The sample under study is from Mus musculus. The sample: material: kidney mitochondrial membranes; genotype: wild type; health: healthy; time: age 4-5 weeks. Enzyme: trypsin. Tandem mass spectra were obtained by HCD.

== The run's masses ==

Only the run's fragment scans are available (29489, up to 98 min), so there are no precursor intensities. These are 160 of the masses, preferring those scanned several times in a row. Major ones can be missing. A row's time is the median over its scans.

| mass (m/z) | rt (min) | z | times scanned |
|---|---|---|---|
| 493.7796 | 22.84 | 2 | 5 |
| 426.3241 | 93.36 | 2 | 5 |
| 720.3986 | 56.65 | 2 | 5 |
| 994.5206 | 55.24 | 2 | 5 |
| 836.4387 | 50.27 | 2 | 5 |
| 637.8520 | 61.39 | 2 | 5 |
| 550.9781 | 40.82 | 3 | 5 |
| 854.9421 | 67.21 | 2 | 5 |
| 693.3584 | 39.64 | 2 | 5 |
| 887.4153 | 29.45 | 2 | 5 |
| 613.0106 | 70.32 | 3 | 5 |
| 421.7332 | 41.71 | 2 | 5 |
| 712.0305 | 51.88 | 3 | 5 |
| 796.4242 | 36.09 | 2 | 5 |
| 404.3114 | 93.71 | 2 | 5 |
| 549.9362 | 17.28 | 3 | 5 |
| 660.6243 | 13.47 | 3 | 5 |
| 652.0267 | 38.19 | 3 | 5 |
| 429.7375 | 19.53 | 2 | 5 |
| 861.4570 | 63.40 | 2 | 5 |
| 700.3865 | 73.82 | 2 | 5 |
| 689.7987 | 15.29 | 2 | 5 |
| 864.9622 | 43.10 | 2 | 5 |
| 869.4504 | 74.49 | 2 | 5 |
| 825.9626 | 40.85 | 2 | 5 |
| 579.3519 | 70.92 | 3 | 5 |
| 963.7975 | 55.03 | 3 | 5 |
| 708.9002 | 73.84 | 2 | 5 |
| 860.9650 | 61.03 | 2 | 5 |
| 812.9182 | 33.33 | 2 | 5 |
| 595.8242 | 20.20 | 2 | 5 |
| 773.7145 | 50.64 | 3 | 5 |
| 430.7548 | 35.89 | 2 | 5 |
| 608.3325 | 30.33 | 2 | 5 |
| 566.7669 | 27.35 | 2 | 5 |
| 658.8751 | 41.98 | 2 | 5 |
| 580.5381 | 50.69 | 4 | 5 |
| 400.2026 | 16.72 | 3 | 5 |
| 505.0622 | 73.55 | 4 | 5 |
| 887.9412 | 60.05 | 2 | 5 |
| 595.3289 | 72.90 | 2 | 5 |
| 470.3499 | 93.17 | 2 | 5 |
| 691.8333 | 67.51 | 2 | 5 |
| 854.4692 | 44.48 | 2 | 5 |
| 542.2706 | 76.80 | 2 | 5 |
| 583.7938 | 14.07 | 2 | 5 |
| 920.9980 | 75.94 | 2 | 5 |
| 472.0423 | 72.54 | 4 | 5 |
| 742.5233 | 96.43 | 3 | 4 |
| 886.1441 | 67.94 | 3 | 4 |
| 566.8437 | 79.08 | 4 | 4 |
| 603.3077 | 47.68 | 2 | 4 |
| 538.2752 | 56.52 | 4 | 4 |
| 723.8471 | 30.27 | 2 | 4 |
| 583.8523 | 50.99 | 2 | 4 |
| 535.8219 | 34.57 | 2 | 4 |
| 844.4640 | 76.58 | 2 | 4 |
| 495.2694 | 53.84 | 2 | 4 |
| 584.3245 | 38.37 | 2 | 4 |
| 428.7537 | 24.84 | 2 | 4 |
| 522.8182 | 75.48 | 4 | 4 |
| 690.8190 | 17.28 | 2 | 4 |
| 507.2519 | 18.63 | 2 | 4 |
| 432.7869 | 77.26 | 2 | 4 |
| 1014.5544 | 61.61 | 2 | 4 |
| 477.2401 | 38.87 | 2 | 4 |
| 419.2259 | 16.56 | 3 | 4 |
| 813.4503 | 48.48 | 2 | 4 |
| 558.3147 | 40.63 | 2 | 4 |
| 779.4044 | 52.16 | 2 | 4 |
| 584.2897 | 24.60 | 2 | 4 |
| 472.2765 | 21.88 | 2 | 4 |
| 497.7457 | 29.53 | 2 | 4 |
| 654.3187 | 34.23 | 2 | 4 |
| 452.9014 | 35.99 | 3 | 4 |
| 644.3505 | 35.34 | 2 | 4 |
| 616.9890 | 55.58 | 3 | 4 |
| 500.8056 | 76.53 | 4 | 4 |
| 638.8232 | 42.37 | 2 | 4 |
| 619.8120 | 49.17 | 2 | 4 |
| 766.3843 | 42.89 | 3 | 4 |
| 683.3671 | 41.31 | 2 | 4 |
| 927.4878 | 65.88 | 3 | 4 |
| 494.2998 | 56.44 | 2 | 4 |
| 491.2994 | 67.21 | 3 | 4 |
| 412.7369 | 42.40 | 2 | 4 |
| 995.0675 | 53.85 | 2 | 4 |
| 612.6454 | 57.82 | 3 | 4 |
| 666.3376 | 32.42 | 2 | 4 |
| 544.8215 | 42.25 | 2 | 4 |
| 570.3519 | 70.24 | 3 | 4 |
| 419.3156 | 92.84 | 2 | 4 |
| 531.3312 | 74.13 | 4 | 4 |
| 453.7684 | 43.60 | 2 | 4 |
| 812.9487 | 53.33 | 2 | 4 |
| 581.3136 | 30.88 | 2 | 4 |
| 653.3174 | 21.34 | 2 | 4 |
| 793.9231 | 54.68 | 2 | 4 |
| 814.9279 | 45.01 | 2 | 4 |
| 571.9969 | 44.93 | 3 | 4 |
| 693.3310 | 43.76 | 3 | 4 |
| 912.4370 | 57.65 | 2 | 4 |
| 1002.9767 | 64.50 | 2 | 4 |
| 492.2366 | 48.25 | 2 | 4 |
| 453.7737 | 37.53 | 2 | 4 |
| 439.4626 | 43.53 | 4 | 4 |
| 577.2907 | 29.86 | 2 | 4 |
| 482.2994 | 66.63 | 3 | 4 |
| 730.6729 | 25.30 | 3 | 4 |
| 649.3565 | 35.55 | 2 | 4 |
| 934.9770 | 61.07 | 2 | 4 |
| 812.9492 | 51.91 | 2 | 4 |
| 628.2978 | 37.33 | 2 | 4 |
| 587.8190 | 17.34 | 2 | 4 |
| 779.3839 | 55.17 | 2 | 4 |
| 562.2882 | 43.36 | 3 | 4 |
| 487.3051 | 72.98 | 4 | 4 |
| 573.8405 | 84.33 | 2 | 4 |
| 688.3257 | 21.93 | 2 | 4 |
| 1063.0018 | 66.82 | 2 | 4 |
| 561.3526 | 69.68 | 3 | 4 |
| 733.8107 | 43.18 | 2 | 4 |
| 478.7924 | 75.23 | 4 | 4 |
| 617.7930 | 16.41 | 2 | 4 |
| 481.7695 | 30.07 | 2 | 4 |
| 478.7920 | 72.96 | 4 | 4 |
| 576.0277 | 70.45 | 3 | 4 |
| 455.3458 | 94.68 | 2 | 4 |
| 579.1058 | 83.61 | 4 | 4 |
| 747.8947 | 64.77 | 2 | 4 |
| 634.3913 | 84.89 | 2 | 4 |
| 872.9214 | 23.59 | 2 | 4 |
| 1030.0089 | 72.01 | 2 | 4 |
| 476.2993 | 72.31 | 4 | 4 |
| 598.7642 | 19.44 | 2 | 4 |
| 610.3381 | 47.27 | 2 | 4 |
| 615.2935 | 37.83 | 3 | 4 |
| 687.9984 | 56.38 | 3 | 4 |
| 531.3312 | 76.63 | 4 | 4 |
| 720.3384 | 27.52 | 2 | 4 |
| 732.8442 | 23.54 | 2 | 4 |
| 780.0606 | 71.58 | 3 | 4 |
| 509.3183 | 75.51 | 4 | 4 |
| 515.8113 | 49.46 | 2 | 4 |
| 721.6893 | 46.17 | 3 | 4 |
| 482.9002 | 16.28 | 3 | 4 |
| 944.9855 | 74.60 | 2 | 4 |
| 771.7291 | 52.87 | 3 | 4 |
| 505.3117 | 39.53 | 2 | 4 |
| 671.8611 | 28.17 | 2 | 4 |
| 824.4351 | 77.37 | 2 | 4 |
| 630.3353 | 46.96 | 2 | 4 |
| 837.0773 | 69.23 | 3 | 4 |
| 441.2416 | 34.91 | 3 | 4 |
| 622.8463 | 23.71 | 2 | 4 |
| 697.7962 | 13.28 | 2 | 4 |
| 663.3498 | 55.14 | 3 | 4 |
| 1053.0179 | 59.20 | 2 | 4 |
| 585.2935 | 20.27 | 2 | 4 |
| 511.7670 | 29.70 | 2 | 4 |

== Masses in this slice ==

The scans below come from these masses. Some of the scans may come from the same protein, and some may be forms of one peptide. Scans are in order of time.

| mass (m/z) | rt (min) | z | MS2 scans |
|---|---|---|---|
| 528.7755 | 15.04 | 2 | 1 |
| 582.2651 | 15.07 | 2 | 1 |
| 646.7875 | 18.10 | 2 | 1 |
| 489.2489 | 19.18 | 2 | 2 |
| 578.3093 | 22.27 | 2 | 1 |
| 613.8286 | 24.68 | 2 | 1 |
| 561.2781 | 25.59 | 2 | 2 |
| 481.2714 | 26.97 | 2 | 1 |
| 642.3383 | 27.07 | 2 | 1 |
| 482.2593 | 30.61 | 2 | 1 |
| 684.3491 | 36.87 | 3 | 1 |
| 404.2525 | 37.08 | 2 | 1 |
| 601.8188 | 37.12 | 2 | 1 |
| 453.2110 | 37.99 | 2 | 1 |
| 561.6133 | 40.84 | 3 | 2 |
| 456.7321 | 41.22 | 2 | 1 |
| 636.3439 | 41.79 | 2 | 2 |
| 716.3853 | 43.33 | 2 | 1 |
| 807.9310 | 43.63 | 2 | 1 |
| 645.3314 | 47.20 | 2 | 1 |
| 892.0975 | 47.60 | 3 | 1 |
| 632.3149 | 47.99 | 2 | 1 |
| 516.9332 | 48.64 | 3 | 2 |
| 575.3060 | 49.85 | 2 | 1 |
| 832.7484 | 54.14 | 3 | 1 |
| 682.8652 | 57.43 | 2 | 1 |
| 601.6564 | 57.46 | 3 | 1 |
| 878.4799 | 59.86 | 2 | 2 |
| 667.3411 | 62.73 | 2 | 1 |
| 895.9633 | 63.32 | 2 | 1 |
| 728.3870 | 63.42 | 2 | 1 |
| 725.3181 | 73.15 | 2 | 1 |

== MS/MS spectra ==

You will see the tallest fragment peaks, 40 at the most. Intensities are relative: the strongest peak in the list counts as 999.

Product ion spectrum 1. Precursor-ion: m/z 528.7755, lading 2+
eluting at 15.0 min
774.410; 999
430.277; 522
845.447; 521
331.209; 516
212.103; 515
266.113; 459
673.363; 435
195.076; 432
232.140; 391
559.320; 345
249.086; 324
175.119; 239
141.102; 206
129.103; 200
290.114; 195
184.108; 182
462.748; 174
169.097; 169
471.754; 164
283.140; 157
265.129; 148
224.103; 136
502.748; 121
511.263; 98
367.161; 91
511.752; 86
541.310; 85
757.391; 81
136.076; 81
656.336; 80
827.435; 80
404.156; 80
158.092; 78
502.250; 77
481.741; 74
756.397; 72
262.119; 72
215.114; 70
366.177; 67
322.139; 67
Best candidate: NPATNEVVGR [99%]
Source protein: Methylmalonate-semialdehyde/malonate-semialdehyde dehydrogenase [acylating], mitochondrial (Aldh6a1, Q9EQ20)
Peak labels: 774.410 [y7], 430.277 [y4], 845.447 [y8], 331.209 [y3], 212.103 [b2], 266.113 [b3-NH3], 673.363 [y6], 195.076 [b2-NH3], 232.140 [y2], 559.320 [y5], 175.119 [y1], 141.102 [internal PA-CO], 184.108 [a2], 462.748 [y9-H2O(2+)], 169.097 [internal PA], 471.754 [y9(2+)], 283.140 [b3], 265.129 [b3-H2O], 367.161 [b4-NH3], 541.310 [y5-H2O], 757.391 [y7-NH3], 656.336 [y6-NH3], 827.435 [y8-H2O], 158.092 [y1-NH3], 756.397 [y7-H2O], 215.114 [y2-NH3], 366.177 [b4-H2O]

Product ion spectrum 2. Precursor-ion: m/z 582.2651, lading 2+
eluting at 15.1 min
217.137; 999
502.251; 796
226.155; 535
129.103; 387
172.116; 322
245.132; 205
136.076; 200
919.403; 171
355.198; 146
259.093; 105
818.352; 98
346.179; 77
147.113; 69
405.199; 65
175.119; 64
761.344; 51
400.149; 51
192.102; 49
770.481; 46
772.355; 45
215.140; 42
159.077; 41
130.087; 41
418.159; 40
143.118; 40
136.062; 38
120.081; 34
Best candidate: MLTGSGDPKEE [99%]
Source protein: Cytochrome b-c1 complex subunit 6, mitochondrial (Uqcrh, P99028)
Peak labels: 217.137 [a2], 502.251 [y4], 226.155 [internal PK], 245.132 [b2], 919.403 [y9], 355.198 [internal PKE], 259.093 [y2-H2O], 818.352 [y8], 346.179 [b3], 405.199 [y3], 215.140 [internal LT], 159.077 [internal TG]

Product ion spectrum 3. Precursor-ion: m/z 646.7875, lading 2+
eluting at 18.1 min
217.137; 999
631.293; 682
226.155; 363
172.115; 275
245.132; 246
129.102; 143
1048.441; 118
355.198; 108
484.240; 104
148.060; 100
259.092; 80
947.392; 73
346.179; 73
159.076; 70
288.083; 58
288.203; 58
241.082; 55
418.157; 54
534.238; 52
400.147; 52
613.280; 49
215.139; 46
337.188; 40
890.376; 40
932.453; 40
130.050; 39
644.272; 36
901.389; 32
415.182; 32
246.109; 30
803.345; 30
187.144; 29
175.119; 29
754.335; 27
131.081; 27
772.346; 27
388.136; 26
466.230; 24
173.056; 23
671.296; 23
Against scan 2, this peptide measures about 129.04 Da heavier. The peaks in common include that scan's b2 and b3. Shifted by that mass: that scan's y3 to 534.238 (y4 here), y4 to 631.293 (y5 here), y8 to 947.392 (y9 here), y9 to 1048.441 (y10 here).
Best candidate: MLTGSGDPKEEE [99%]
Source protein: Cytochrome b-c1 complex subunit 6, mitochondrial (Uqcrh, P99028)
Peak labels: 217.137 [a2], 631.293 [y5], 226.155 [internal PK], 245.132 [b2], 1048.441 [y10], 355.198 [internal PKE], 484.240 [internal PKEE], 148.060 [y1], 259.092 [y2-H2O], 947.392 [y9], 346.179 [b3], 159.076 [internal TG], 534.238 [y4], 613.280 [y5-H2O], 215.139 [internal LT], 337.188 [internal PKE-H2O], 890.376 [y8], 130.050 [y1-H2O], 644.272 [b7-H2O], 246.109 [internal TGS], 803.345 [y7], 187.144 [internal LT-CO], 131.081 [internal TG-CO], 388.136 [y3-H2O], 173.056 [internal GD]

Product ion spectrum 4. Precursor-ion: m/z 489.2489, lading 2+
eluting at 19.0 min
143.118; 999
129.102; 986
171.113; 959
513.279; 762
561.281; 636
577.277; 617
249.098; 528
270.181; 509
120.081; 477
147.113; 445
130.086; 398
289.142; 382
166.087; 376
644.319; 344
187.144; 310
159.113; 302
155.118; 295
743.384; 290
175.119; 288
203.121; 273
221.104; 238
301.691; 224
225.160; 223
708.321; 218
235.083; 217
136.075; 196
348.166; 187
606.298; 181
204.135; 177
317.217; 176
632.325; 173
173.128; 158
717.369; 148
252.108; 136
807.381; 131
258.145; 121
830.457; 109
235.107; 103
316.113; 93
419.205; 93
Best candidate: AVVMPTM(ox)GR [90%]; alternatively AVVM(ox)PTMGR [10%]
Source protein: Methylmalonate-semialdehyde/malonate-semialdehyde dehydrogenase [acylating], mitochondrial (Aldh6a1, Q9EQ20)
Peak labels, assuming the first: 143.118 [a2], 171.113 [b2], 513.279 [y5-CH4SO], 577.277 [y5], 270.181 [b3], 289.142 [y5(2+)], 644.319 [y6-CH4SO], 743.384 [y7-CH4SO], 175.119 [y1], 708.321 [y6], 807.381 [y7]

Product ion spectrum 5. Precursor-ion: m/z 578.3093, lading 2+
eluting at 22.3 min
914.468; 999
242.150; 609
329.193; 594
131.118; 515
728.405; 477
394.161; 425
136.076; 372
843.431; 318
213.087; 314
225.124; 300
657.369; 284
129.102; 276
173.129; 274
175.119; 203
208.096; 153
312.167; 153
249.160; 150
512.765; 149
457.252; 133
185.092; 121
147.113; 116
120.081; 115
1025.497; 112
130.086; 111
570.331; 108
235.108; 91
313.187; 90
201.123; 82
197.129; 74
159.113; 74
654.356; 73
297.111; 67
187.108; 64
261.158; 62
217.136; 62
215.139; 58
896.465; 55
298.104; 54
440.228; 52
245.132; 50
Best candidate: LQADASLQPGR [99%]
Source protein: D-amino-acid oxidase (Dao, P18894)
Peak labels: 914.468 [y9], 242.150 [b2], 329.193 [y3], 728.405 [y7], 843.431 [y8], 225.124 [b2-NH3], 657.369 [y6], 173.129 [internal SL-CO], 175.119 [y1], 312.167 [y3-NH3], 512.765 [y10-H2O(2+)], 457.252 [y4], 1025.497 [y10-NH3], 570.331 [y5], 313.187 [b3], 201.123 [internal SL], 896.465 [y9-H2O], 440.228 [y4-NH3]

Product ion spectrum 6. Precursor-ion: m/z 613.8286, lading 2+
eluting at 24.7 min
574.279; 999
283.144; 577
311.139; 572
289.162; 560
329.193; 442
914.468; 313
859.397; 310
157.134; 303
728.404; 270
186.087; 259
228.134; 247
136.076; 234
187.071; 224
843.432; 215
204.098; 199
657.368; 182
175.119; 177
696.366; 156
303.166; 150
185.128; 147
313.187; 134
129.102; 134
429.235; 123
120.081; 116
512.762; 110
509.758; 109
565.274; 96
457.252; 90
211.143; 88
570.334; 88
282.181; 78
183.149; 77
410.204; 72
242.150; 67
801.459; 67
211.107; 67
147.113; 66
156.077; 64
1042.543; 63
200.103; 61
Relative to scan 5, this peptide measures about 71.04 Da heavier. The peaks in common include scan 5's y1, y3, y4, y5, y6, y7, y8 and y9. Shifted by that mass: that scan's b2 to 313.187 (b3 here).
Best candidate: ALQADASLQPGR [99%]
Source protein: D-amino-acid oxidase (Dao, P18894)
Peak labels: 329.193 [y3], 914.468 [y9], 157.134 [a2], 728.404 [y7], 843.432 [y8], 657.368 [y6], 175.119 [y1], 185.128 [b2], 313.187 [b3], 512.762 [y10-H2O(2+)], 457.252 [y4], 570.334 [y5]

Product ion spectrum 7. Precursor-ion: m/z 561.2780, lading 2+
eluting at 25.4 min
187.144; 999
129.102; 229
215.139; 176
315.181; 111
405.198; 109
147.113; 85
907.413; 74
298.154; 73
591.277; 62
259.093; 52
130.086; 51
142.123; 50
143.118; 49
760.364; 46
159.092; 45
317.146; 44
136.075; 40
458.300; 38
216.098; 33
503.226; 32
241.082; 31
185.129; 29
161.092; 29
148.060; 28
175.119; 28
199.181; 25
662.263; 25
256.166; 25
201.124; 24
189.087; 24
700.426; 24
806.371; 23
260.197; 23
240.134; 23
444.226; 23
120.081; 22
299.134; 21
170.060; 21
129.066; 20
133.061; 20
Best candidate: TITSQWKEE [99%]
Source protein: Methylmalonate-semialdehyde/malonate-semialdehyde dehydrogenase [acylating], mitochondrial (Aldh6a1, Q9EQ20)
Peak labels: 187.144 [a2], 215.139 [b2], 315.181 [internal WK], 405.198 [y3], 907.413 [y7], 591.277 [y4], 259.093 [y2-H2O], 159.092 [imm W], 317.146 [internal TSQ], 216.098 [internal SQ], 503.226 [internal TSQW], 161.092 [internal TS-CO], 148.060 [y1], 189.087 [internal TS], 806.371 [y6], 444.226 [internal WKE], 299.134 [internal TSQ-H2O]

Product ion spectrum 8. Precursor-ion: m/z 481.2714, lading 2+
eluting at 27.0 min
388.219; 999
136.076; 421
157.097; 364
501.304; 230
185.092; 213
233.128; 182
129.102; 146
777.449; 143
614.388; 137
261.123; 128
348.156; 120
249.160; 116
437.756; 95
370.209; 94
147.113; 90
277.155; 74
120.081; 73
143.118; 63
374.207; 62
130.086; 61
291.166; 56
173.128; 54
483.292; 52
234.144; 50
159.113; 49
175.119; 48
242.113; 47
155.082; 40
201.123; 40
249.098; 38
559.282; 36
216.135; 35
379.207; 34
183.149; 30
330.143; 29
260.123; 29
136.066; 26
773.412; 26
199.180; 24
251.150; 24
Best candidate: SPYIIPGSK [99%]
Source protein: D-amino-acid oxidase (Dao, P18894)
Peak labels: 388.219 [y4], 136.076 [imm Y], 157.097 [a2], 501.304 [y5], 185.092 [b2], 233.128 [internal PY-CO], 129.102 [y1-H2O], 777.449 [y7], 614.388 [y6], 261.123 [internal PY], 348.156 [b3], 249.160 [internal YI-CO], 437.756 [y8(2+)], 370.209 [y4-H2O], 147.113 [y1], 277.155 [internal YI], 374.207 [internal PYI], 130.086 [y1-NH3], 291.166 [y3], 483.292 [y5-H2O], 234.144 [y2], 242.113 [internal PGS], 155.082 [internal PG], 216.135 [y2-H2O], 330.143 [b3-H2O]

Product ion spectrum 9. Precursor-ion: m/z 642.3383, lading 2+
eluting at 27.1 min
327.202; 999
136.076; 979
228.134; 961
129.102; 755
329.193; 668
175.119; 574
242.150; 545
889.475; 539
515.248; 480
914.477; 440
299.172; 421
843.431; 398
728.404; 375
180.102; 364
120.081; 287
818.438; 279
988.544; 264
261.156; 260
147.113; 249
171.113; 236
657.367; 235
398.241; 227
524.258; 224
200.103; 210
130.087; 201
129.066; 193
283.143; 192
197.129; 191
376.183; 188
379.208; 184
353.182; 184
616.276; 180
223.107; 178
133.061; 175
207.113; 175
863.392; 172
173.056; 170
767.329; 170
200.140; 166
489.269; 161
Against scan 6, this peptide measures about 57.02 Da heavier. The peaks in common include scan 6's y1, y3, y6, y7, y8 and y9. Shifted by that mass: that scan's b2 to 242.150 (b3 here).
Best candidate: GALQADASLQPGR [99%]
Source protein: D-amino-acid oxidase (Dao, P18894)
Peak labels: 329.193 [y3], 175.119 [y1], 242.150 [b3], 914.477 [y9], 843.431 [y8], 728.404 [y7], 657.367 [y6], 129.066 [b2], 283.143 [internal QPG], 353.182 [b4-NH3]

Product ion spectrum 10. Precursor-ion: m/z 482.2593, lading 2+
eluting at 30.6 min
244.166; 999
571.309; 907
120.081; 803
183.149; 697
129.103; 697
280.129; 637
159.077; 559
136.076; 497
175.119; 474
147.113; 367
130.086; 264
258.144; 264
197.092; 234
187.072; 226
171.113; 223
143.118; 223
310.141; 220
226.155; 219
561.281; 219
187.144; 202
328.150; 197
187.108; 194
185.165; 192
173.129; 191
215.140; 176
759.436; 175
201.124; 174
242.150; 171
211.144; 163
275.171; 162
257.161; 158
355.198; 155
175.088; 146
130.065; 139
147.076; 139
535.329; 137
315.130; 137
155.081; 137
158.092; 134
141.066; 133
Best candidate: (pyro)-QAPLPTEPK [99%]
Source protein: Solute carrier family 23 member 1 (Slc23a1, Q9Z2J0)
Peak labels: 244.166 [y2], 571.309 [y5], 129.103 [y1-H2O], 280.129 [b3], 147.113 [y1], 130.086 [y1-NH3], 310.141 [internal PTE-H2O], 226.155 [y2-H2O], 328.150 [internal PTE], 355.198 [y3-H2O], 155.081 [a2]

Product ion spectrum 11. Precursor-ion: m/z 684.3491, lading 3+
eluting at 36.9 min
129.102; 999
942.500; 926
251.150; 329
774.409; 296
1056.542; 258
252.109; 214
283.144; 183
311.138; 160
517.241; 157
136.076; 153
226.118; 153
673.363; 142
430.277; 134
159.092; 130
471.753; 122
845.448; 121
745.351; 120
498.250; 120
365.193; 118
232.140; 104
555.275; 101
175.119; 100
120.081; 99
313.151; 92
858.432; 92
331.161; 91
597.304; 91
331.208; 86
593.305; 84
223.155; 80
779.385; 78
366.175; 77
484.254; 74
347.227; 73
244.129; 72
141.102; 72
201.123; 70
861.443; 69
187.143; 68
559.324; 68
Relative to scan 1, this peptide measures about 994.49 Da heavier. Recurring here: scan 1's y2, y3, y4, y5, y6, y7, y8 and y9(2+).
Best candidate: SDKWIDIHNPATNEVVGR [99%]
Source protein: Methylmalonate-semialdehyde/malonate-semialdehyde dehydrogenase [acylating], mitochondrial (Aldh6a1, Q9EQ20)
Peak labels: 942.500 [y9], 251.150 [internal IH], 774.409 [y7], 1056.542 [y10], 252.109 [internal HN], 517.241 [b4], 673.363 [y6], 430.277 [y4], 159.092 [imm W], 471.753 [y9(2+)], 845.448 [y8], 745.351 [b6], 498.250 [b8(2+)], 365.193 [internal IHN], 232.140 [y2], 555.275 [b9(2+)], 175.119 [y1], 313.151 [b3-H2O], 858.432 [b7], 331.161 [b3], 597.304 [y11(2+)], 331.208 [y3], 223.155 [internal IH-CO], 366.175 [internal DIH], 244.129 [internal DK], 559.324 [y5]

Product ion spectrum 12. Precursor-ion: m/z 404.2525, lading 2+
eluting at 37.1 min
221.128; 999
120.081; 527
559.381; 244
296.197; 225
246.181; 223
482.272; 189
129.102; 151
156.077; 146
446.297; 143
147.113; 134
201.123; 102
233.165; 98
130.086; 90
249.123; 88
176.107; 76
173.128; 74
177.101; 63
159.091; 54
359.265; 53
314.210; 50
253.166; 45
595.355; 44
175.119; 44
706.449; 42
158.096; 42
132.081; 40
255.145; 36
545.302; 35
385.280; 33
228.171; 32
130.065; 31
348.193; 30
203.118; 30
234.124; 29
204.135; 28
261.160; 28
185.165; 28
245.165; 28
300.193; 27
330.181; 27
Best candidate: TFLSIVK [99%]
Source protein: Mitochondrial ornithine transporter 1 (Slc25a15, Q9WVD5)
Peak labels: 221.128 [a2], 120.081 [imm F], 559.381 [y5], 296.197 [internal LSI-H2O], 246.181 [y2], 129.102 [y1-H2O], 446.297 [y4], 147.113 [y1], 201.123 [internal LS], 233.165 [internal FL-CO], 130.086 [y1-NH3], 249.123 [b2], 173.128 [internal LS-CO], 359.265 [y3], 314.210 [internal LSI], 706.449 [y6], 228.171 [y2-H2O], 348.193 [internal FLS], 261.160 [internal FL], 300.193 [internal SIV], 330.181 [internal FLS-H2O]

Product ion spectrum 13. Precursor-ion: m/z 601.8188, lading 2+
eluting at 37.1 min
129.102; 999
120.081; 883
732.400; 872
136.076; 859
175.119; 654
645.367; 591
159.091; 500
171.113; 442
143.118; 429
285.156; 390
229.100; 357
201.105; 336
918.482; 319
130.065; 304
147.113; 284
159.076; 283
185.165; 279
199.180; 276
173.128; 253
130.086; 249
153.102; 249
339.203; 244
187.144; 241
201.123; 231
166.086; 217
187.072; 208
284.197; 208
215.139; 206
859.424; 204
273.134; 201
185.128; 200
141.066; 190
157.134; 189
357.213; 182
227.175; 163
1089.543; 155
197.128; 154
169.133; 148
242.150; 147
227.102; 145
Best candidate: LGNWSGLNSVR [99%]
Source protein: D-amino-acid oxidase (Dao, P18894)
Peak labels: 732.400 [y7], 175.119 [y1], 645.367 [y6], 159.091 [imm W], 171.113 [b2], 143.118 [a2], 285.156 [b3], 918.482 [y8], 153.102 [b2-H2O], 1089.543 [y10]

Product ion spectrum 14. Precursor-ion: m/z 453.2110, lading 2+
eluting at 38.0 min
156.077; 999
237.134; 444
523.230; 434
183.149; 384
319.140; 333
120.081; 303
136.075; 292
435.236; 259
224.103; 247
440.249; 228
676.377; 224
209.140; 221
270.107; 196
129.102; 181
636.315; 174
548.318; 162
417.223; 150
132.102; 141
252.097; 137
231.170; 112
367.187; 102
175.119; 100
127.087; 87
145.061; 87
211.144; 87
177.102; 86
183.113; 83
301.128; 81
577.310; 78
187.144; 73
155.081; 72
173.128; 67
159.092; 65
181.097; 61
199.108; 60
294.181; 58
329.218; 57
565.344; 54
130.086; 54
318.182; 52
Best candidate: DGPLGFYH [99%]
Source protein: Mitochondrial ornithine transporter 1 (Slc25a15, Q9WVD5)
Peak labels: 156.077 [y1], 523.230 [y4], 183.149 [internal PL-CO], 319.140 [y2], 120.081 [imm F], 136.075 [imm Y], 270.107 [b3], 636.315 [y5], 252.097 [b3-H2O], 367.187 [y6(2+)], 127.087 [internal GP-CO], 145.061 [a2], 211.144 [internal PL], 301.128 [y2-H2O], 155.081 [internal GP], 318.182 [internal LGF]

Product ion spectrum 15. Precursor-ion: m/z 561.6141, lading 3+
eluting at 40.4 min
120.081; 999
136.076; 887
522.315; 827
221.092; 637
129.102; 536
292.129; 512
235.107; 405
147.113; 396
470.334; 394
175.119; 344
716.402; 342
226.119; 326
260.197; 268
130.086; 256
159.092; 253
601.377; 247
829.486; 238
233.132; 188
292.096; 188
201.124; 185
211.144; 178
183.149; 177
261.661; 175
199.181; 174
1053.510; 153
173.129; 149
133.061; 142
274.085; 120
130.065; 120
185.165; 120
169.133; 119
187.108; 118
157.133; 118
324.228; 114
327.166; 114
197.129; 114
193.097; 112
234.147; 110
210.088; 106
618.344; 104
Best candidate: YGALPQTWEDPHLR [75%]; alternatively something else [25%]
Source protein: Inorganic pyrophosphatase 2, mitochondrial (Ppa2, Q91VM9), if the peptide is right
Peak labels: 136.076 [imm Y], 522.315 [y4], 221.092 [b2], 292.129 [b3], 175.119 [y1], 159.092 [imm W], 261.661 [y4(2+)], 1053.510 [y8], 327.166 [internal PQT], 193.097 [a2]

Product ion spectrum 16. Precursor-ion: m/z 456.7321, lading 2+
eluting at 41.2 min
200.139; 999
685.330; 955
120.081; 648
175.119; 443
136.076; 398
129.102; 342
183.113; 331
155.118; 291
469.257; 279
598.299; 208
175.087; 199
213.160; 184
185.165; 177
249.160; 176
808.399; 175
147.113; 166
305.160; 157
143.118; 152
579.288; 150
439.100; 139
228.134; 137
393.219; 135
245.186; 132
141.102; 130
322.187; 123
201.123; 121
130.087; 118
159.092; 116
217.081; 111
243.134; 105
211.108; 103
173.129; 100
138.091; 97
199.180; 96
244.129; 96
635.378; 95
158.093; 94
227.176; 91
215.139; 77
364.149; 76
Best candidate: NLSEFFR [99%]
Source protein: Phosphatidylserine decarboxylase proenzyme, mitochondrial (Pisd, Q8BSF4)
Peak labels: 200.139 [a2], 685.330 [y5], 120.081 [imm F], 175.119 [y1], 183.113 [internal LS-H2O], 469.257 [y3], 598.299 [y4], 305.160 [y2-NH3], 228.134 [b2], 322.187 [y2], 201.123 [internal LS], 217.081 [internal SE], 211.108 [b2-NH3], 173.129 [internal LS-CO], 158.093 [y1-NH3], 364.149 [internal SEF]

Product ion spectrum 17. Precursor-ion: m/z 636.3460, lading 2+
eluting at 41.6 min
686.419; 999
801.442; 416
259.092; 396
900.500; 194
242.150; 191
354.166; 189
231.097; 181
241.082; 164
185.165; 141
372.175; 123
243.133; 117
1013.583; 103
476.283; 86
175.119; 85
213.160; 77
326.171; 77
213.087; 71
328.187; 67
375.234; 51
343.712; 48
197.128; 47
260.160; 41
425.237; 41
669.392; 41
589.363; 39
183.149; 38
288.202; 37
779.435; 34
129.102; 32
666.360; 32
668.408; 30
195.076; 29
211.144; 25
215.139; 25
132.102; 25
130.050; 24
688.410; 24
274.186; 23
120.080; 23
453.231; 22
Best candidate: EELVDPLTTVR [99%]
Source protein: Cytochrome b-c1 complex subunit 6, mitochondrial (Uqcrh, P99028)
Peak labels: 686.419 [y6], 801.442 [y7], 259.092 [b2], 900.500 [y8], 354.166 [b3-H2O], 231.097 [a2], 241.082 [b2-H2O], 185.165 [internal LV-CO], 372.175 [b3], 243.133 [internal EL], 1013.583 [y9], 476.283 [y4], 175.119 [y1], 213.160 [internal LV], 326.171 [internal DPL], 213.087 [internal DP], 328.187 [internal LVD], 375.234 [y3], 343.712 [y6(2+)], 197.128 [internal LT-H2O], 425.237 [internal LVDP], 669.392 [y6-NH3], 589.363 [y5], 183.149 [internal PL-CO], 668.408 [y6-H2O], 211.144 [internal PL], 215.139 [internal LT], 274.186 [y2], 453.231 [b4-H2O]

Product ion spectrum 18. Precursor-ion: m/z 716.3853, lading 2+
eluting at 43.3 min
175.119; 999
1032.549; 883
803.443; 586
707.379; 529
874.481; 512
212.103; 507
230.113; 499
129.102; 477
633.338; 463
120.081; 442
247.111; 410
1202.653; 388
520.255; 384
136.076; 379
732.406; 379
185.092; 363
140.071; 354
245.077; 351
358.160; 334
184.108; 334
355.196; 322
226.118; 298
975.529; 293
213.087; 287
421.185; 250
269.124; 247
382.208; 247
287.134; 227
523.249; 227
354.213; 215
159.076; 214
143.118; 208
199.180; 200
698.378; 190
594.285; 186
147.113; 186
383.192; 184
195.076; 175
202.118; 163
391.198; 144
Best candidate: QTGLGTAAVIVMDR [99%]
Source protein: NADH dehydrogenase [ubiquinone] flavoprotein 1, mitochondrial (Ndufv1, Q91YT0)
Peak labels: 175.119 [y1], 1032.549 [y10], 803.443 [y7], 707.379 [p-H2O(2+)], 874.481 [y8], 212.103 [b2-H2O], 230.113 [b2], 633.338 [y5], 1202.653 [y12], 520.255 [y4], 732.406 [y6], 975.529 [y9], 213.087 [b2-NH3], 421.185 [y3], 269.124 [b3-H2O], 382.208 [b4-H2O], 287.134 [b3], 159.076 [internal TG], 383.192 [b4-NH3], 202.118 [a2]

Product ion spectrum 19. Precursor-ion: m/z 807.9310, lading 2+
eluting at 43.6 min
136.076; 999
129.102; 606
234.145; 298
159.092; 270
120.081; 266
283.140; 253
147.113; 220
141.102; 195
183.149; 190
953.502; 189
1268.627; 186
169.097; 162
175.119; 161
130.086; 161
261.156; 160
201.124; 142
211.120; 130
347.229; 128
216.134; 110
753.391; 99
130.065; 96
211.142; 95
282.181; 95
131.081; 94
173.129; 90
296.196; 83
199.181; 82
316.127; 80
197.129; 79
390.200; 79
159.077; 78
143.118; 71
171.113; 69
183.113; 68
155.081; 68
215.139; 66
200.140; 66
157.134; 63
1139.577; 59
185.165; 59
Best candidate: ARPAEIDSLWEISK [90%]
Source protein: NADH dehydrogenase [ubiquinone] flavoprotein 1, mitochondrial (Ndufv1, Q91YT0)
Peak labels: 129.102 [y1-H2O], 234.145 [y2], 159.092 [imm W], 147.113 [y1], 953.502 [b9], 1268.627 [b11], 130.086 [y1-NH3], 211.120 [b2-NH3], 347.229 [y3], 216.134 [y2-H2O], 753.391 [b7], 1139.577 [b10]

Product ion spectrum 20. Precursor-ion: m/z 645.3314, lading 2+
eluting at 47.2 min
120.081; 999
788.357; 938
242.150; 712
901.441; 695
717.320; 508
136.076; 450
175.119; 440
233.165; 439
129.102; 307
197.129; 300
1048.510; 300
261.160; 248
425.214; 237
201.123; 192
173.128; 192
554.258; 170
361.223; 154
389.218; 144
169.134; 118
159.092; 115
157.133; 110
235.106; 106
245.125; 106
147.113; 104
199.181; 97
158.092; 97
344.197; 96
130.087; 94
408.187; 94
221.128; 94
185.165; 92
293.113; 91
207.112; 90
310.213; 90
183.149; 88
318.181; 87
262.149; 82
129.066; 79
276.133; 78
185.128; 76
Best candidate: GALFLAYEYSR [99%]
Source protein: Mitochondrial ornithine transporter 1 (Slc25a15, Q9WVD5)
Peak labels: 120.081 [imm F], 788.357 [y6], 242.150 [b3], 901.441 [y7], 717.320 [y5], 136.076 [imm Y], 175.119 [y1], 233.165 [internal LF-CO], 1048.510 [y8], 261.160 [internal LF], 425.214 [y3], 554.258 [y4], 361.223 [a4], 389.218 [b4], 157.133 [internal AL-CO], 235.106 [internal AY], 245.125 [y2-NH3], 158.092 [y1-NH3], 408.187 [y3-NH3], 293.113 [internal YE], 207.112 [internal AY-CO], 262.149 [y2], 129.066 [b2], 185.128 [internal AL]

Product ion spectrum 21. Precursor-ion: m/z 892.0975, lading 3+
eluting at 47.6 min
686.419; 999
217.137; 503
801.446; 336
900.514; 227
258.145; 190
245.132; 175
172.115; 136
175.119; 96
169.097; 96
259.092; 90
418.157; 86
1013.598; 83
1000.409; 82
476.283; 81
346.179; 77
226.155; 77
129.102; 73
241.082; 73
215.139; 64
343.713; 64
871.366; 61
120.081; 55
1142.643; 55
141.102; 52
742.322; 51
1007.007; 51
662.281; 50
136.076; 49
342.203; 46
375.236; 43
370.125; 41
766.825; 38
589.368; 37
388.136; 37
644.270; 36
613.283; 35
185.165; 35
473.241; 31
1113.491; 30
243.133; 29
Relative to scan 17, the neutral mass is about 1402.59 Da heavier. Recurring here: scan 17's y3, y4, y5, y6, y6(2+), y7, y8 and y9.
Best candidate: MLTGSGDPKEEEEEELVDPLTTVR [99%]
Source protein: Cytochrome b-c1 complex subunit 6, mitochondrial (Uqcrh, P99028)
Peak labels: 686.419 [y6], 217.137 [a2], 801.446 [y7], 900.514 [y8], 258.145 [internal KE], 245.132 [b2], 175.119 [y1], 259.092 [internal EE], 1013.598 [y9], 476.283 [y4], 346.179 [b3], 226.155 [internal PK], 241.082 [internal EE-H2O], 215.139 [internal LT], 343.713 [y6(2+)], 1142.643 [y10], 742.322 [internal PKEEEE], 1007.007 [y17(2+)], 662.281 [b7], 342.203 [internal ELV], 375.236 [y3], 370.125 [internal EEE-H2O], 766.825 [b14(2+)], 589.368 [y5], 388.136 [internal EEE], 644.270 [b7-H2O], 613.283 [internal PKEEE], 243.133 [internal EL]

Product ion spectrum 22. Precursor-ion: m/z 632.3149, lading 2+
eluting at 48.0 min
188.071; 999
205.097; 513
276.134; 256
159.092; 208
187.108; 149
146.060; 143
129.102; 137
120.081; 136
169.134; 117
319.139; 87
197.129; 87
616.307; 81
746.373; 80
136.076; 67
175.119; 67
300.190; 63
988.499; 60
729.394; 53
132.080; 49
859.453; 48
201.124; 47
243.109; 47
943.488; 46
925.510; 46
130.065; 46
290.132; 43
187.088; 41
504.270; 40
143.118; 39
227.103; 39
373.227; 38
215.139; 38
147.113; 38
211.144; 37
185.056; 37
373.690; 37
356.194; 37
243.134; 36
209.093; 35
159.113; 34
Best candidate: KLMMNQLEAW [99%]
Source protein: Mitochondrial ornithine transporter 1 (Slc25a15, Q9WVD5)
Peak labels: 205.097 [y1], 276.134 [y2], 159.092 [imm W], 746.373 [b6], 988.499 [b8], 859.453 [b7], 187.088 [y1-H2O], 504.270 [b4], 373.227 [b3], 373.690 [b6(2+)], 356.194 [internal NQL]

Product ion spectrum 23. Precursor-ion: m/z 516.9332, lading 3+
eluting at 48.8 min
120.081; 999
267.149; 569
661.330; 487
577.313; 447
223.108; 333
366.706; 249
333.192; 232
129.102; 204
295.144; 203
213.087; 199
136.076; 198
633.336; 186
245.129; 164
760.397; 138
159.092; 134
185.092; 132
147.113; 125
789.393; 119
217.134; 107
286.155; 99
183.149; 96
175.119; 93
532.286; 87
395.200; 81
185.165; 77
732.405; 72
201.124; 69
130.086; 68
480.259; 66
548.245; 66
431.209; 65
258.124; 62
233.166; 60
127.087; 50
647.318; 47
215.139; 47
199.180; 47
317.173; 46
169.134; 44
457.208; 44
Best candidate: LFRDEVPDPFWK [99%]
Source protein: D-amino-acid oxidase (Dao, P18894)
Peak labels: 120.081 [imm F], 661.330 [b5], 577.313 [y4], 333.192 [y2], 129.102 [y1-H2O], 213.087 [internal PD], 633.336 [a5], 245.129 [internal PF], 760.397 [b6], 159.092 [imm W], 185.092 [internal PD-CO], 147.113 [y1], 789.393 [y6], 217.134 [internal PF-CO], 532.286 [b4], 395.200 [y6(2+)], 732.405 [a6], 130.086 [y1-NH3], 480.259 [y3], 548.245 [internal FRDE], 431.209 [internal PFW], 233.166 [a2], 457.208 [internal PDPF]

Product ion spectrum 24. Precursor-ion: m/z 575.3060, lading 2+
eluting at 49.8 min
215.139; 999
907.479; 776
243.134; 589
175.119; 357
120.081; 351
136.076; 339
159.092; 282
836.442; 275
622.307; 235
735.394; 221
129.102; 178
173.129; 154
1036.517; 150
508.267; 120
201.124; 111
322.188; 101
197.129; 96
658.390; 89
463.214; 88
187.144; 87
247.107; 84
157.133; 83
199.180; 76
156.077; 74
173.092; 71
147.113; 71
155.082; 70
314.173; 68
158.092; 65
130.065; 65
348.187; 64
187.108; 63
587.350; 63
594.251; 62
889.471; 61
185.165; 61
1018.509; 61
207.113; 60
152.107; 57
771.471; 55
Best candidate: LEATLNWFR [99%]
Source protein: Inorganic pyrophosphatase 2, mitochondrial (Ppa2, Q91VM9)
Peak labels: 215.139 [a2], 907.479 [y7], 243.134 [b2], 175.119 [y1], 120.081 [imm F], 159.092 [imm W], 836.442 [y6], 622.307 [y4], 735.394 [y5], 1036.517 [y8], 508.267 [y3], 322.188 [y2], 173.092 [internal AT], 155.082 [internal AT-H2O], 314.173 [b3], 158.092 [y1-NH3], 889.471 [y7-H2O], 1018.509 [y8-H2O]

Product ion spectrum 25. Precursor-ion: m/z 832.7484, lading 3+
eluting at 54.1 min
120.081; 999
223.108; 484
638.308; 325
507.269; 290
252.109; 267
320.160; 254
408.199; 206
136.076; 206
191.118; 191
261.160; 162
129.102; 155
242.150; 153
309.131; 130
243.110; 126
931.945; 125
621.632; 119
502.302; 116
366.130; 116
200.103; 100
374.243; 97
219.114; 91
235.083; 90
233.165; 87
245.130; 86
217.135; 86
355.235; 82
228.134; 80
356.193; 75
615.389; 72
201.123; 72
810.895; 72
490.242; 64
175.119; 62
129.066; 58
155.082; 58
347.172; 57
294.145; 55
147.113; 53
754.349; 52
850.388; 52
Best candidate: NHGVVMPDANKENTLNQLVGAAFG [90%]
Source protein: Methylmalonate-semialdehyde/malonate-semialdehyde dehydrogenase [acylating], mitochondrial (Aldh6a1, Q9EQ20)
Peak labels: 120.081 [imm F], 223.108 [y2], 638.308 [b6], 507.269 [b5], 252.109 [b2], 408.199 [b4], 191.118 [internal AF-CO], 242.150 [internal QL], 309.131 [b3], 243.110 [internal NQ], 931.945 [b17(2+)], 200.103 [internal GAA], 219.114 [internal AF], 235.083 [b2-NH3], 245.130 [b5-H2O(2+)], 228.134 [internal LN], 356.193 [internal LNQ], 810.895 [b15(2+)], 490.242 [b5-NH3], 129.066 [internal GA], 347.172 [y4-H2O], 294.145 [y3], 754.349 [b14(2+)], 850.388 [b8]

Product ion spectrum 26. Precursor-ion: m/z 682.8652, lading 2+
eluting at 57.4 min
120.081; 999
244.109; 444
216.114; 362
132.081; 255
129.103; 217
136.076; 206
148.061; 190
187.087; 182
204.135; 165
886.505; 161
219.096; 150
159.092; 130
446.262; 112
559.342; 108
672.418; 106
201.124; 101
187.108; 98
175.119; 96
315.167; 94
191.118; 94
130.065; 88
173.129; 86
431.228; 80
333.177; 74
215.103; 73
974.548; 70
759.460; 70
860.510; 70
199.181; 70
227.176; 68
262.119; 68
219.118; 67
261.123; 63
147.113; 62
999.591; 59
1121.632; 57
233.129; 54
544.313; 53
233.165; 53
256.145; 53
Best candidate: GWFNTSLLLEGK [99%]
Source protein: D-amino-acid oxidase (Dao, P18894)
Peak labels: 120.081 [imm F], 244.109 [b2], 216.114 [a2], 129.103 [y1-H2O], 204.135 [y2], 159.092 [imm W], 446.262 [y4], 559.342 [y5], 201.124 [internal SL], 187.108 [y2-NH3], 315.167 [y3-H2O], 173.129 [internal SL-CO], 333.177 [y3], 974.548 [y9], 759.460 [y7], 860.510 [y8], 199.181 [internal LL-CO], 227.176 [internal LL], 262.119 [internal FN], 147.113 [y1], 1121.632 [y10]

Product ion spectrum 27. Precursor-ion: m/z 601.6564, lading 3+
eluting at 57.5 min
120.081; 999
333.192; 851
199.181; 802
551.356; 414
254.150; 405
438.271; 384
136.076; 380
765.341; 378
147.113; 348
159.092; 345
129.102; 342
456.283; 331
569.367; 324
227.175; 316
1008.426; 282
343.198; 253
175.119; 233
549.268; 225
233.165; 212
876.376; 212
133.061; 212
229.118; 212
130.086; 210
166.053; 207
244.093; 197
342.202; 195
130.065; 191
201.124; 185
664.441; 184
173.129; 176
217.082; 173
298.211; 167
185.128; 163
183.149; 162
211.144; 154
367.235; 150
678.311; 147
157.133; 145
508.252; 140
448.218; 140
Best candidate: ILGTLALIDQSETDWK [95%]
Source protein: Inorganic pyrophosphatase 2, mitochondrial (Ppa2, Q91VM9)
Peak labels: 333.192 [y2], 199.181 [a2], 551.356 [b6-H2O], 765.341 [y6], 147.113 [y1], 159.092 [imm W], 129.102 [y1-H2O], 569.367 [b6], 227.175 [b2], 1008.426 [y8], 343.198 [internal GTLA], 549.268 [y4], 876.376 [y7-NH3], 229.118 [internal ID], 130.086 [y1-NH3], 244.093 [internal DQ], 342.202 [internal LID], 201.124 [internal ID-CO], 664.441 [b7-H2O], 217.082 [internal SE], 298.211 [internal LAL], 185.128 [internal LA], 367.235 [b4-H2O], 678.311 [y5], 157.133 [internal LA-CO], 448.218 [y3]

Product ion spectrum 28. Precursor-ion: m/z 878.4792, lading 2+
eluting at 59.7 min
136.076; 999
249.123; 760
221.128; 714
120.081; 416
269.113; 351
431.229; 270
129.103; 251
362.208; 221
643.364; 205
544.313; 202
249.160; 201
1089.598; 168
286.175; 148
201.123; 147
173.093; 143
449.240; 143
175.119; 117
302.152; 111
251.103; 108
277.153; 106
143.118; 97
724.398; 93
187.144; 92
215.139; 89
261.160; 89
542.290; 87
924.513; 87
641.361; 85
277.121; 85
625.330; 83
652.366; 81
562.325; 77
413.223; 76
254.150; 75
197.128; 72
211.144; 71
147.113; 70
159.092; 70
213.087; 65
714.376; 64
Best candidate: TFLSIVKNEGITALYS [99%]
Source protein: Mitochondrial ornithine transporter 1 (Slc25a15, Q9WVD5)
Peak labels: 136.076 [imm Y], 249.123 [b2], 221.128 [a2], 120.081 [imm F], 269.113 [y2], 431.229 [b4-H2O], 362.208 [b3], 643.364 [b12-H2O(2+)], 544.313 [b5-H2O], 249.160 [internal LY-CO], 1089.598 [b10], 286.175 [internal ITA], 201.123 [internal LS], 173.093 [internal TA], 449.240 [b4], 251.103 [y2-H2O], 277.153 [internal LY], 724.398 [y7], 187.144 [internal IT-CO], 215.139 [internal IT], 261.160 [internal FL], 652.366 [b12(2+)], 562.325 [b5], 197.128 [internal IT-H2O]

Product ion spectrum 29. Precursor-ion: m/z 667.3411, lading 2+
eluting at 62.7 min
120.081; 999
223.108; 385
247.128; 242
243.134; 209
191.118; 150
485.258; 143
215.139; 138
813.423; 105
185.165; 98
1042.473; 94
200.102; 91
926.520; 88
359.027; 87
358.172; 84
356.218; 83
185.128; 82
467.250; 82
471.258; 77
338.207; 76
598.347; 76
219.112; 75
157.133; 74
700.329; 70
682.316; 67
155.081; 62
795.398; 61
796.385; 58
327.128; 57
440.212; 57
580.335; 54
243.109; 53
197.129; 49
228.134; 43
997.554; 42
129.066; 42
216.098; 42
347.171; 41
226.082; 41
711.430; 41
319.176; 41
Best candidate: ENTLNQLVGAAFG [90%]
Source protein: Methylmalonate-semialdehyde/malonate-semialdehyde dehydrogenase [acylating], mitochondrial (Aldh6a1, Q9EQ20)
Peak labels: 120.081 [imm F], 223.108 [y2], 191.118 [internal AF-CO], 215.139 [internal TL], 813.423 [b7], 200.102 [internal GAA], 219.112 [internal AF], 700.329 [b6], 682.316 [b6-H2O], 795.398 [b7-H2O], 796.385 [b7-NH3], 327.128 [b3-H2O], 440.212 [b4-H2O], 243.109 [internal NQ], 197.129 [internal TL-H2O], 228.134 [internal LN], 129.066 [internal GA], 216.098 [a2], 347.171 [y4-H2O], 226.082 [b2-H2O]

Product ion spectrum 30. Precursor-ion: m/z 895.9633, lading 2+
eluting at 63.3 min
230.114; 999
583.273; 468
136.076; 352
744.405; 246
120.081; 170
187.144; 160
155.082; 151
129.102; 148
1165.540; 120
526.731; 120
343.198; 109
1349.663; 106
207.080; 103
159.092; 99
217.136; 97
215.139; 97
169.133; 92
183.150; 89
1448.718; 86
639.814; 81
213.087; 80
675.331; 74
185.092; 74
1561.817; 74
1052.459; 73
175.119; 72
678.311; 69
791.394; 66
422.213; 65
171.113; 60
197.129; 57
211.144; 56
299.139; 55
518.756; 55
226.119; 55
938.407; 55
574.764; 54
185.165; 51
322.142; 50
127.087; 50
Best candidate: HAGGVTGGWDNLLAVIPGG [90%]
Source protein: NADH dehydrogenase [ubiquinone] flavoprotein 1, mitochondrial (Ndufv1, Q91YT0)
Peak labels: 230.114 [y3], 583.273 [b12(2+)], 155.082 [internal PG], 1165.540 [b12], 526.731 [b11(2+)], 343.198 [y4], 1349.663 [b14], 159.092 [imm W], 183.150 [internal IP-CO], 1448.718 [b15], 639.814 [b13(2+)], 675.331 [b14(2+)], 1561.817 [b16], 1052.459 [b11], 422.213 [b5], 171.113 [internal AV], 211.144 [internal IP], 938.407 [b10], 574.764 [b12-NH3(2+)], 127.087 [internal PG-CO]

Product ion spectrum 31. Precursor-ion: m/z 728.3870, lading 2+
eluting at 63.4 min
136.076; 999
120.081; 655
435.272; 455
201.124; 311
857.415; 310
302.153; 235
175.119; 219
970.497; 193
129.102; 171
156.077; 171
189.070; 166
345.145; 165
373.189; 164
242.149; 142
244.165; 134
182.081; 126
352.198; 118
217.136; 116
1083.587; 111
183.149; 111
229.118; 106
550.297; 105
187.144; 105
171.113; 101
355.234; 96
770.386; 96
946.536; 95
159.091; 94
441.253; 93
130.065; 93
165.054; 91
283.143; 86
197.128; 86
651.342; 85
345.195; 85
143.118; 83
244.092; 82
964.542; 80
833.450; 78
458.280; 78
Best candidate: MGLALISGYN(deam)LFR [99%]
Source protein: D-amino-acid oxidase (Dao, P18894)
Peak labels: 136.076 [imm Y], 120.081 [imm F], 435.272 [y3], 201.124 [internal IS], 857.415 [y7], 302.153 [b3], 175.119 [y1], 970.497 [y8], 189.070 [b2], 373.189 [b4], 242.149 [internal GLA], 1083.587 [y9], 229.118 [internal N(deam)L], 550.297 [y4], 171.113 [internal GL], 355.234 [internal GLAL], 770.386 [y6], 345.195 [a4], 143.118 [internal GL-CO]

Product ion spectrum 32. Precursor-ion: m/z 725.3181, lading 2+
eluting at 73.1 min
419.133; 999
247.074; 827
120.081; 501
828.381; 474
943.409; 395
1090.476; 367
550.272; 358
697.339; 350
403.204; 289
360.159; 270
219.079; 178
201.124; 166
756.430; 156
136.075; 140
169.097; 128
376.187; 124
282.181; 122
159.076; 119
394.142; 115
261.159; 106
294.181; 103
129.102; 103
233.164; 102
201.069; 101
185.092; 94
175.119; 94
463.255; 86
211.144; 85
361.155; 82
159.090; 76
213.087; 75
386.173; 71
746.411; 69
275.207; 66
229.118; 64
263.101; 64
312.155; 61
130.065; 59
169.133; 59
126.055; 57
Best candidate: MDIFDMFFGGGGR [99%]
Source protein: DnaJ homolog subfamily A member 1 (Dnaja1, P63037) (or a close relative)
Peak labels: 247.074 [b2], 120.081 [imm F], 828.381 [y8], 943.409 [y9], 1090.476 [y10], 550.272 [y6], 697.339 [y7], 403.204 [y5], 360.159 [b3], 219.079 [a2], 201.124 [internal DI-CO], 376.187 [internal DIF], 394.142 [internal FDM], 261.159 [internal IF], 233.164 [internal IF-CO], 175.119 [y1], 229.118 [internal DI], 263.101 [internal FD]

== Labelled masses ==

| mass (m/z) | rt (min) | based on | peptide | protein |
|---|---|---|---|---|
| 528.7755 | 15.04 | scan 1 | NPATNEVVGR | Aldh6a1 |
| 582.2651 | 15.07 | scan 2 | MLTGSGDPKEE | Uqcrh |
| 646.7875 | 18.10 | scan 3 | MLTGSGDPKEEE | Uqcrh |
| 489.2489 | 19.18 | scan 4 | AVVMPTM(ox)GR (site uncertain) | Aldh6a1 |
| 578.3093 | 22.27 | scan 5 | LQADASLQPGR | Dao |
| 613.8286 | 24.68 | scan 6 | ALQADASLQPGR | Dao |
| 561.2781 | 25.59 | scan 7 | TITSQWKEE | Aldh6a1 |
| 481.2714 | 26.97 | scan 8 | SPYIIPGSK | Dao |
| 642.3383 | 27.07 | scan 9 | GALQADASLQPGR | Dao |
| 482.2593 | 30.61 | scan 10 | (pyro)-QAPLPTEPK | Slc23a1 |
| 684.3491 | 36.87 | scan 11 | SDKWIDIHNPATNEVVGR | Aldh6a1 |
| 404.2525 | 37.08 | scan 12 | TFLSIVK | Slc25a15 |
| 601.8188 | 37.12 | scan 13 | LGNWSGLNSVR | Dao |
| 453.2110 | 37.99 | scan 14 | DGPLGFYH | Slc25a15 |
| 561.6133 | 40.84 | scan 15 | YGALPQTWEDPHLR (uncertain) | Ppa2, if the peptide is right |
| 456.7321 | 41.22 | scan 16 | NLSEFFR | Pisd |
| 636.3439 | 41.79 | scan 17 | EELVDPLTTVR | Uqcrh |
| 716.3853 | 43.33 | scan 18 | QTGLGTAAVIVMDR | Ndufv1 |
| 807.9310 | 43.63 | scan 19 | ARPAEIDSLWEISK | Ndufv1 |
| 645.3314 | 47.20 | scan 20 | GALFLAYEYSR | Slc25a15 |
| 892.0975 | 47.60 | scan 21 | MLTGSGDPKEEEEEELVDPLTTVR | Uqcrh |
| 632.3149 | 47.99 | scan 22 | KLMMNQLEAW | Slc25a15 |
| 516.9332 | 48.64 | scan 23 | LFRDEVPDPFWK | Dao |
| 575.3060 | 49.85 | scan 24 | LEATLNWFR | Ppa2 |
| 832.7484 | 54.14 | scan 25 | NHGVVMPDANKENTLNQLVGAAFG | Aldh6a1 |
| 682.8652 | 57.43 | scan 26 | GWFNTSLLLEGK | Dao |
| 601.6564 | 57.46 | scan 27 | ILGTLALIDQSETDWK | Ppa2 |
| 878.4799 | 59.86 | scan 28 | TFLSIVKNEGITALYS | Slc25a15 |
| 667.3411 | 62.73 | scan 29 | ENTLNQLVGAAFG | Aldh6a1 |
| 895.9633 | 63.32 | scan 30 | HAGGVTGGWDNLLAVIPGG | Ndufv1 |
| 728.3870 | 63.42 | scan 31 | MGLALISGYN(deam)LFR | Dao |
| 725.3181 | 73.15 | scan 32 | MDIFDMFFGGGGR | Dnaja1 (or a close relative) |

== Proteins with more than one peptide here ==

- Scans 1, 4, 7, 11, 25 and 29: 6 peptides of Methylmalonate-semialdehyde/malonate-semialdehyde dehydrogenase [acylating], mitochondrial (Aldh6a1, Q9EQ20). These scans cover residues 53-70, 288-311, 511-519 and 527-535 of its 535 residues.
- Scans 2, 3, 17 and 21: 4 peptides of Cytochrome b-c1 complex subunit 6, mitochondrial (Uqcrh, P99028). These scans cover residues 9-32 of its 89 residues.
- Scans 5, 6, 8, 9, 13, 23, 26 and 31: 8 peptides of D-amino-acid oxidase (Dao, P18894). These scans cover residues 86-107, 130-141, 185-197, 224-232 and 242-252 of its 345 residues.
- Scans 12, 14, 20, 22 and 28: 5 peptides of Mitochondrial ornithine transporter 1 (Slc25a15, Q9WVD5). These scans cover residues 164-171, 252-267 and 281-301 of its 301 residues.
- Scans 18, 19 and 30: 3 peptides of NADH dehydrogenase [ubiquinone] flavoprotein 1, mitochondrial (Ndufv1, Q91YT0). These scans cover residues 303-321, 346-359 and 404-417 of its 464 residues.
- Scans 24 and 27: 2 peptides of Inorganic pyrophosphatase 2, mitochondrial (Ppa2, Q91VM9). These scans cover residues 183-198 and 226-234 of its 330 residues. Scan 15 may belong here too.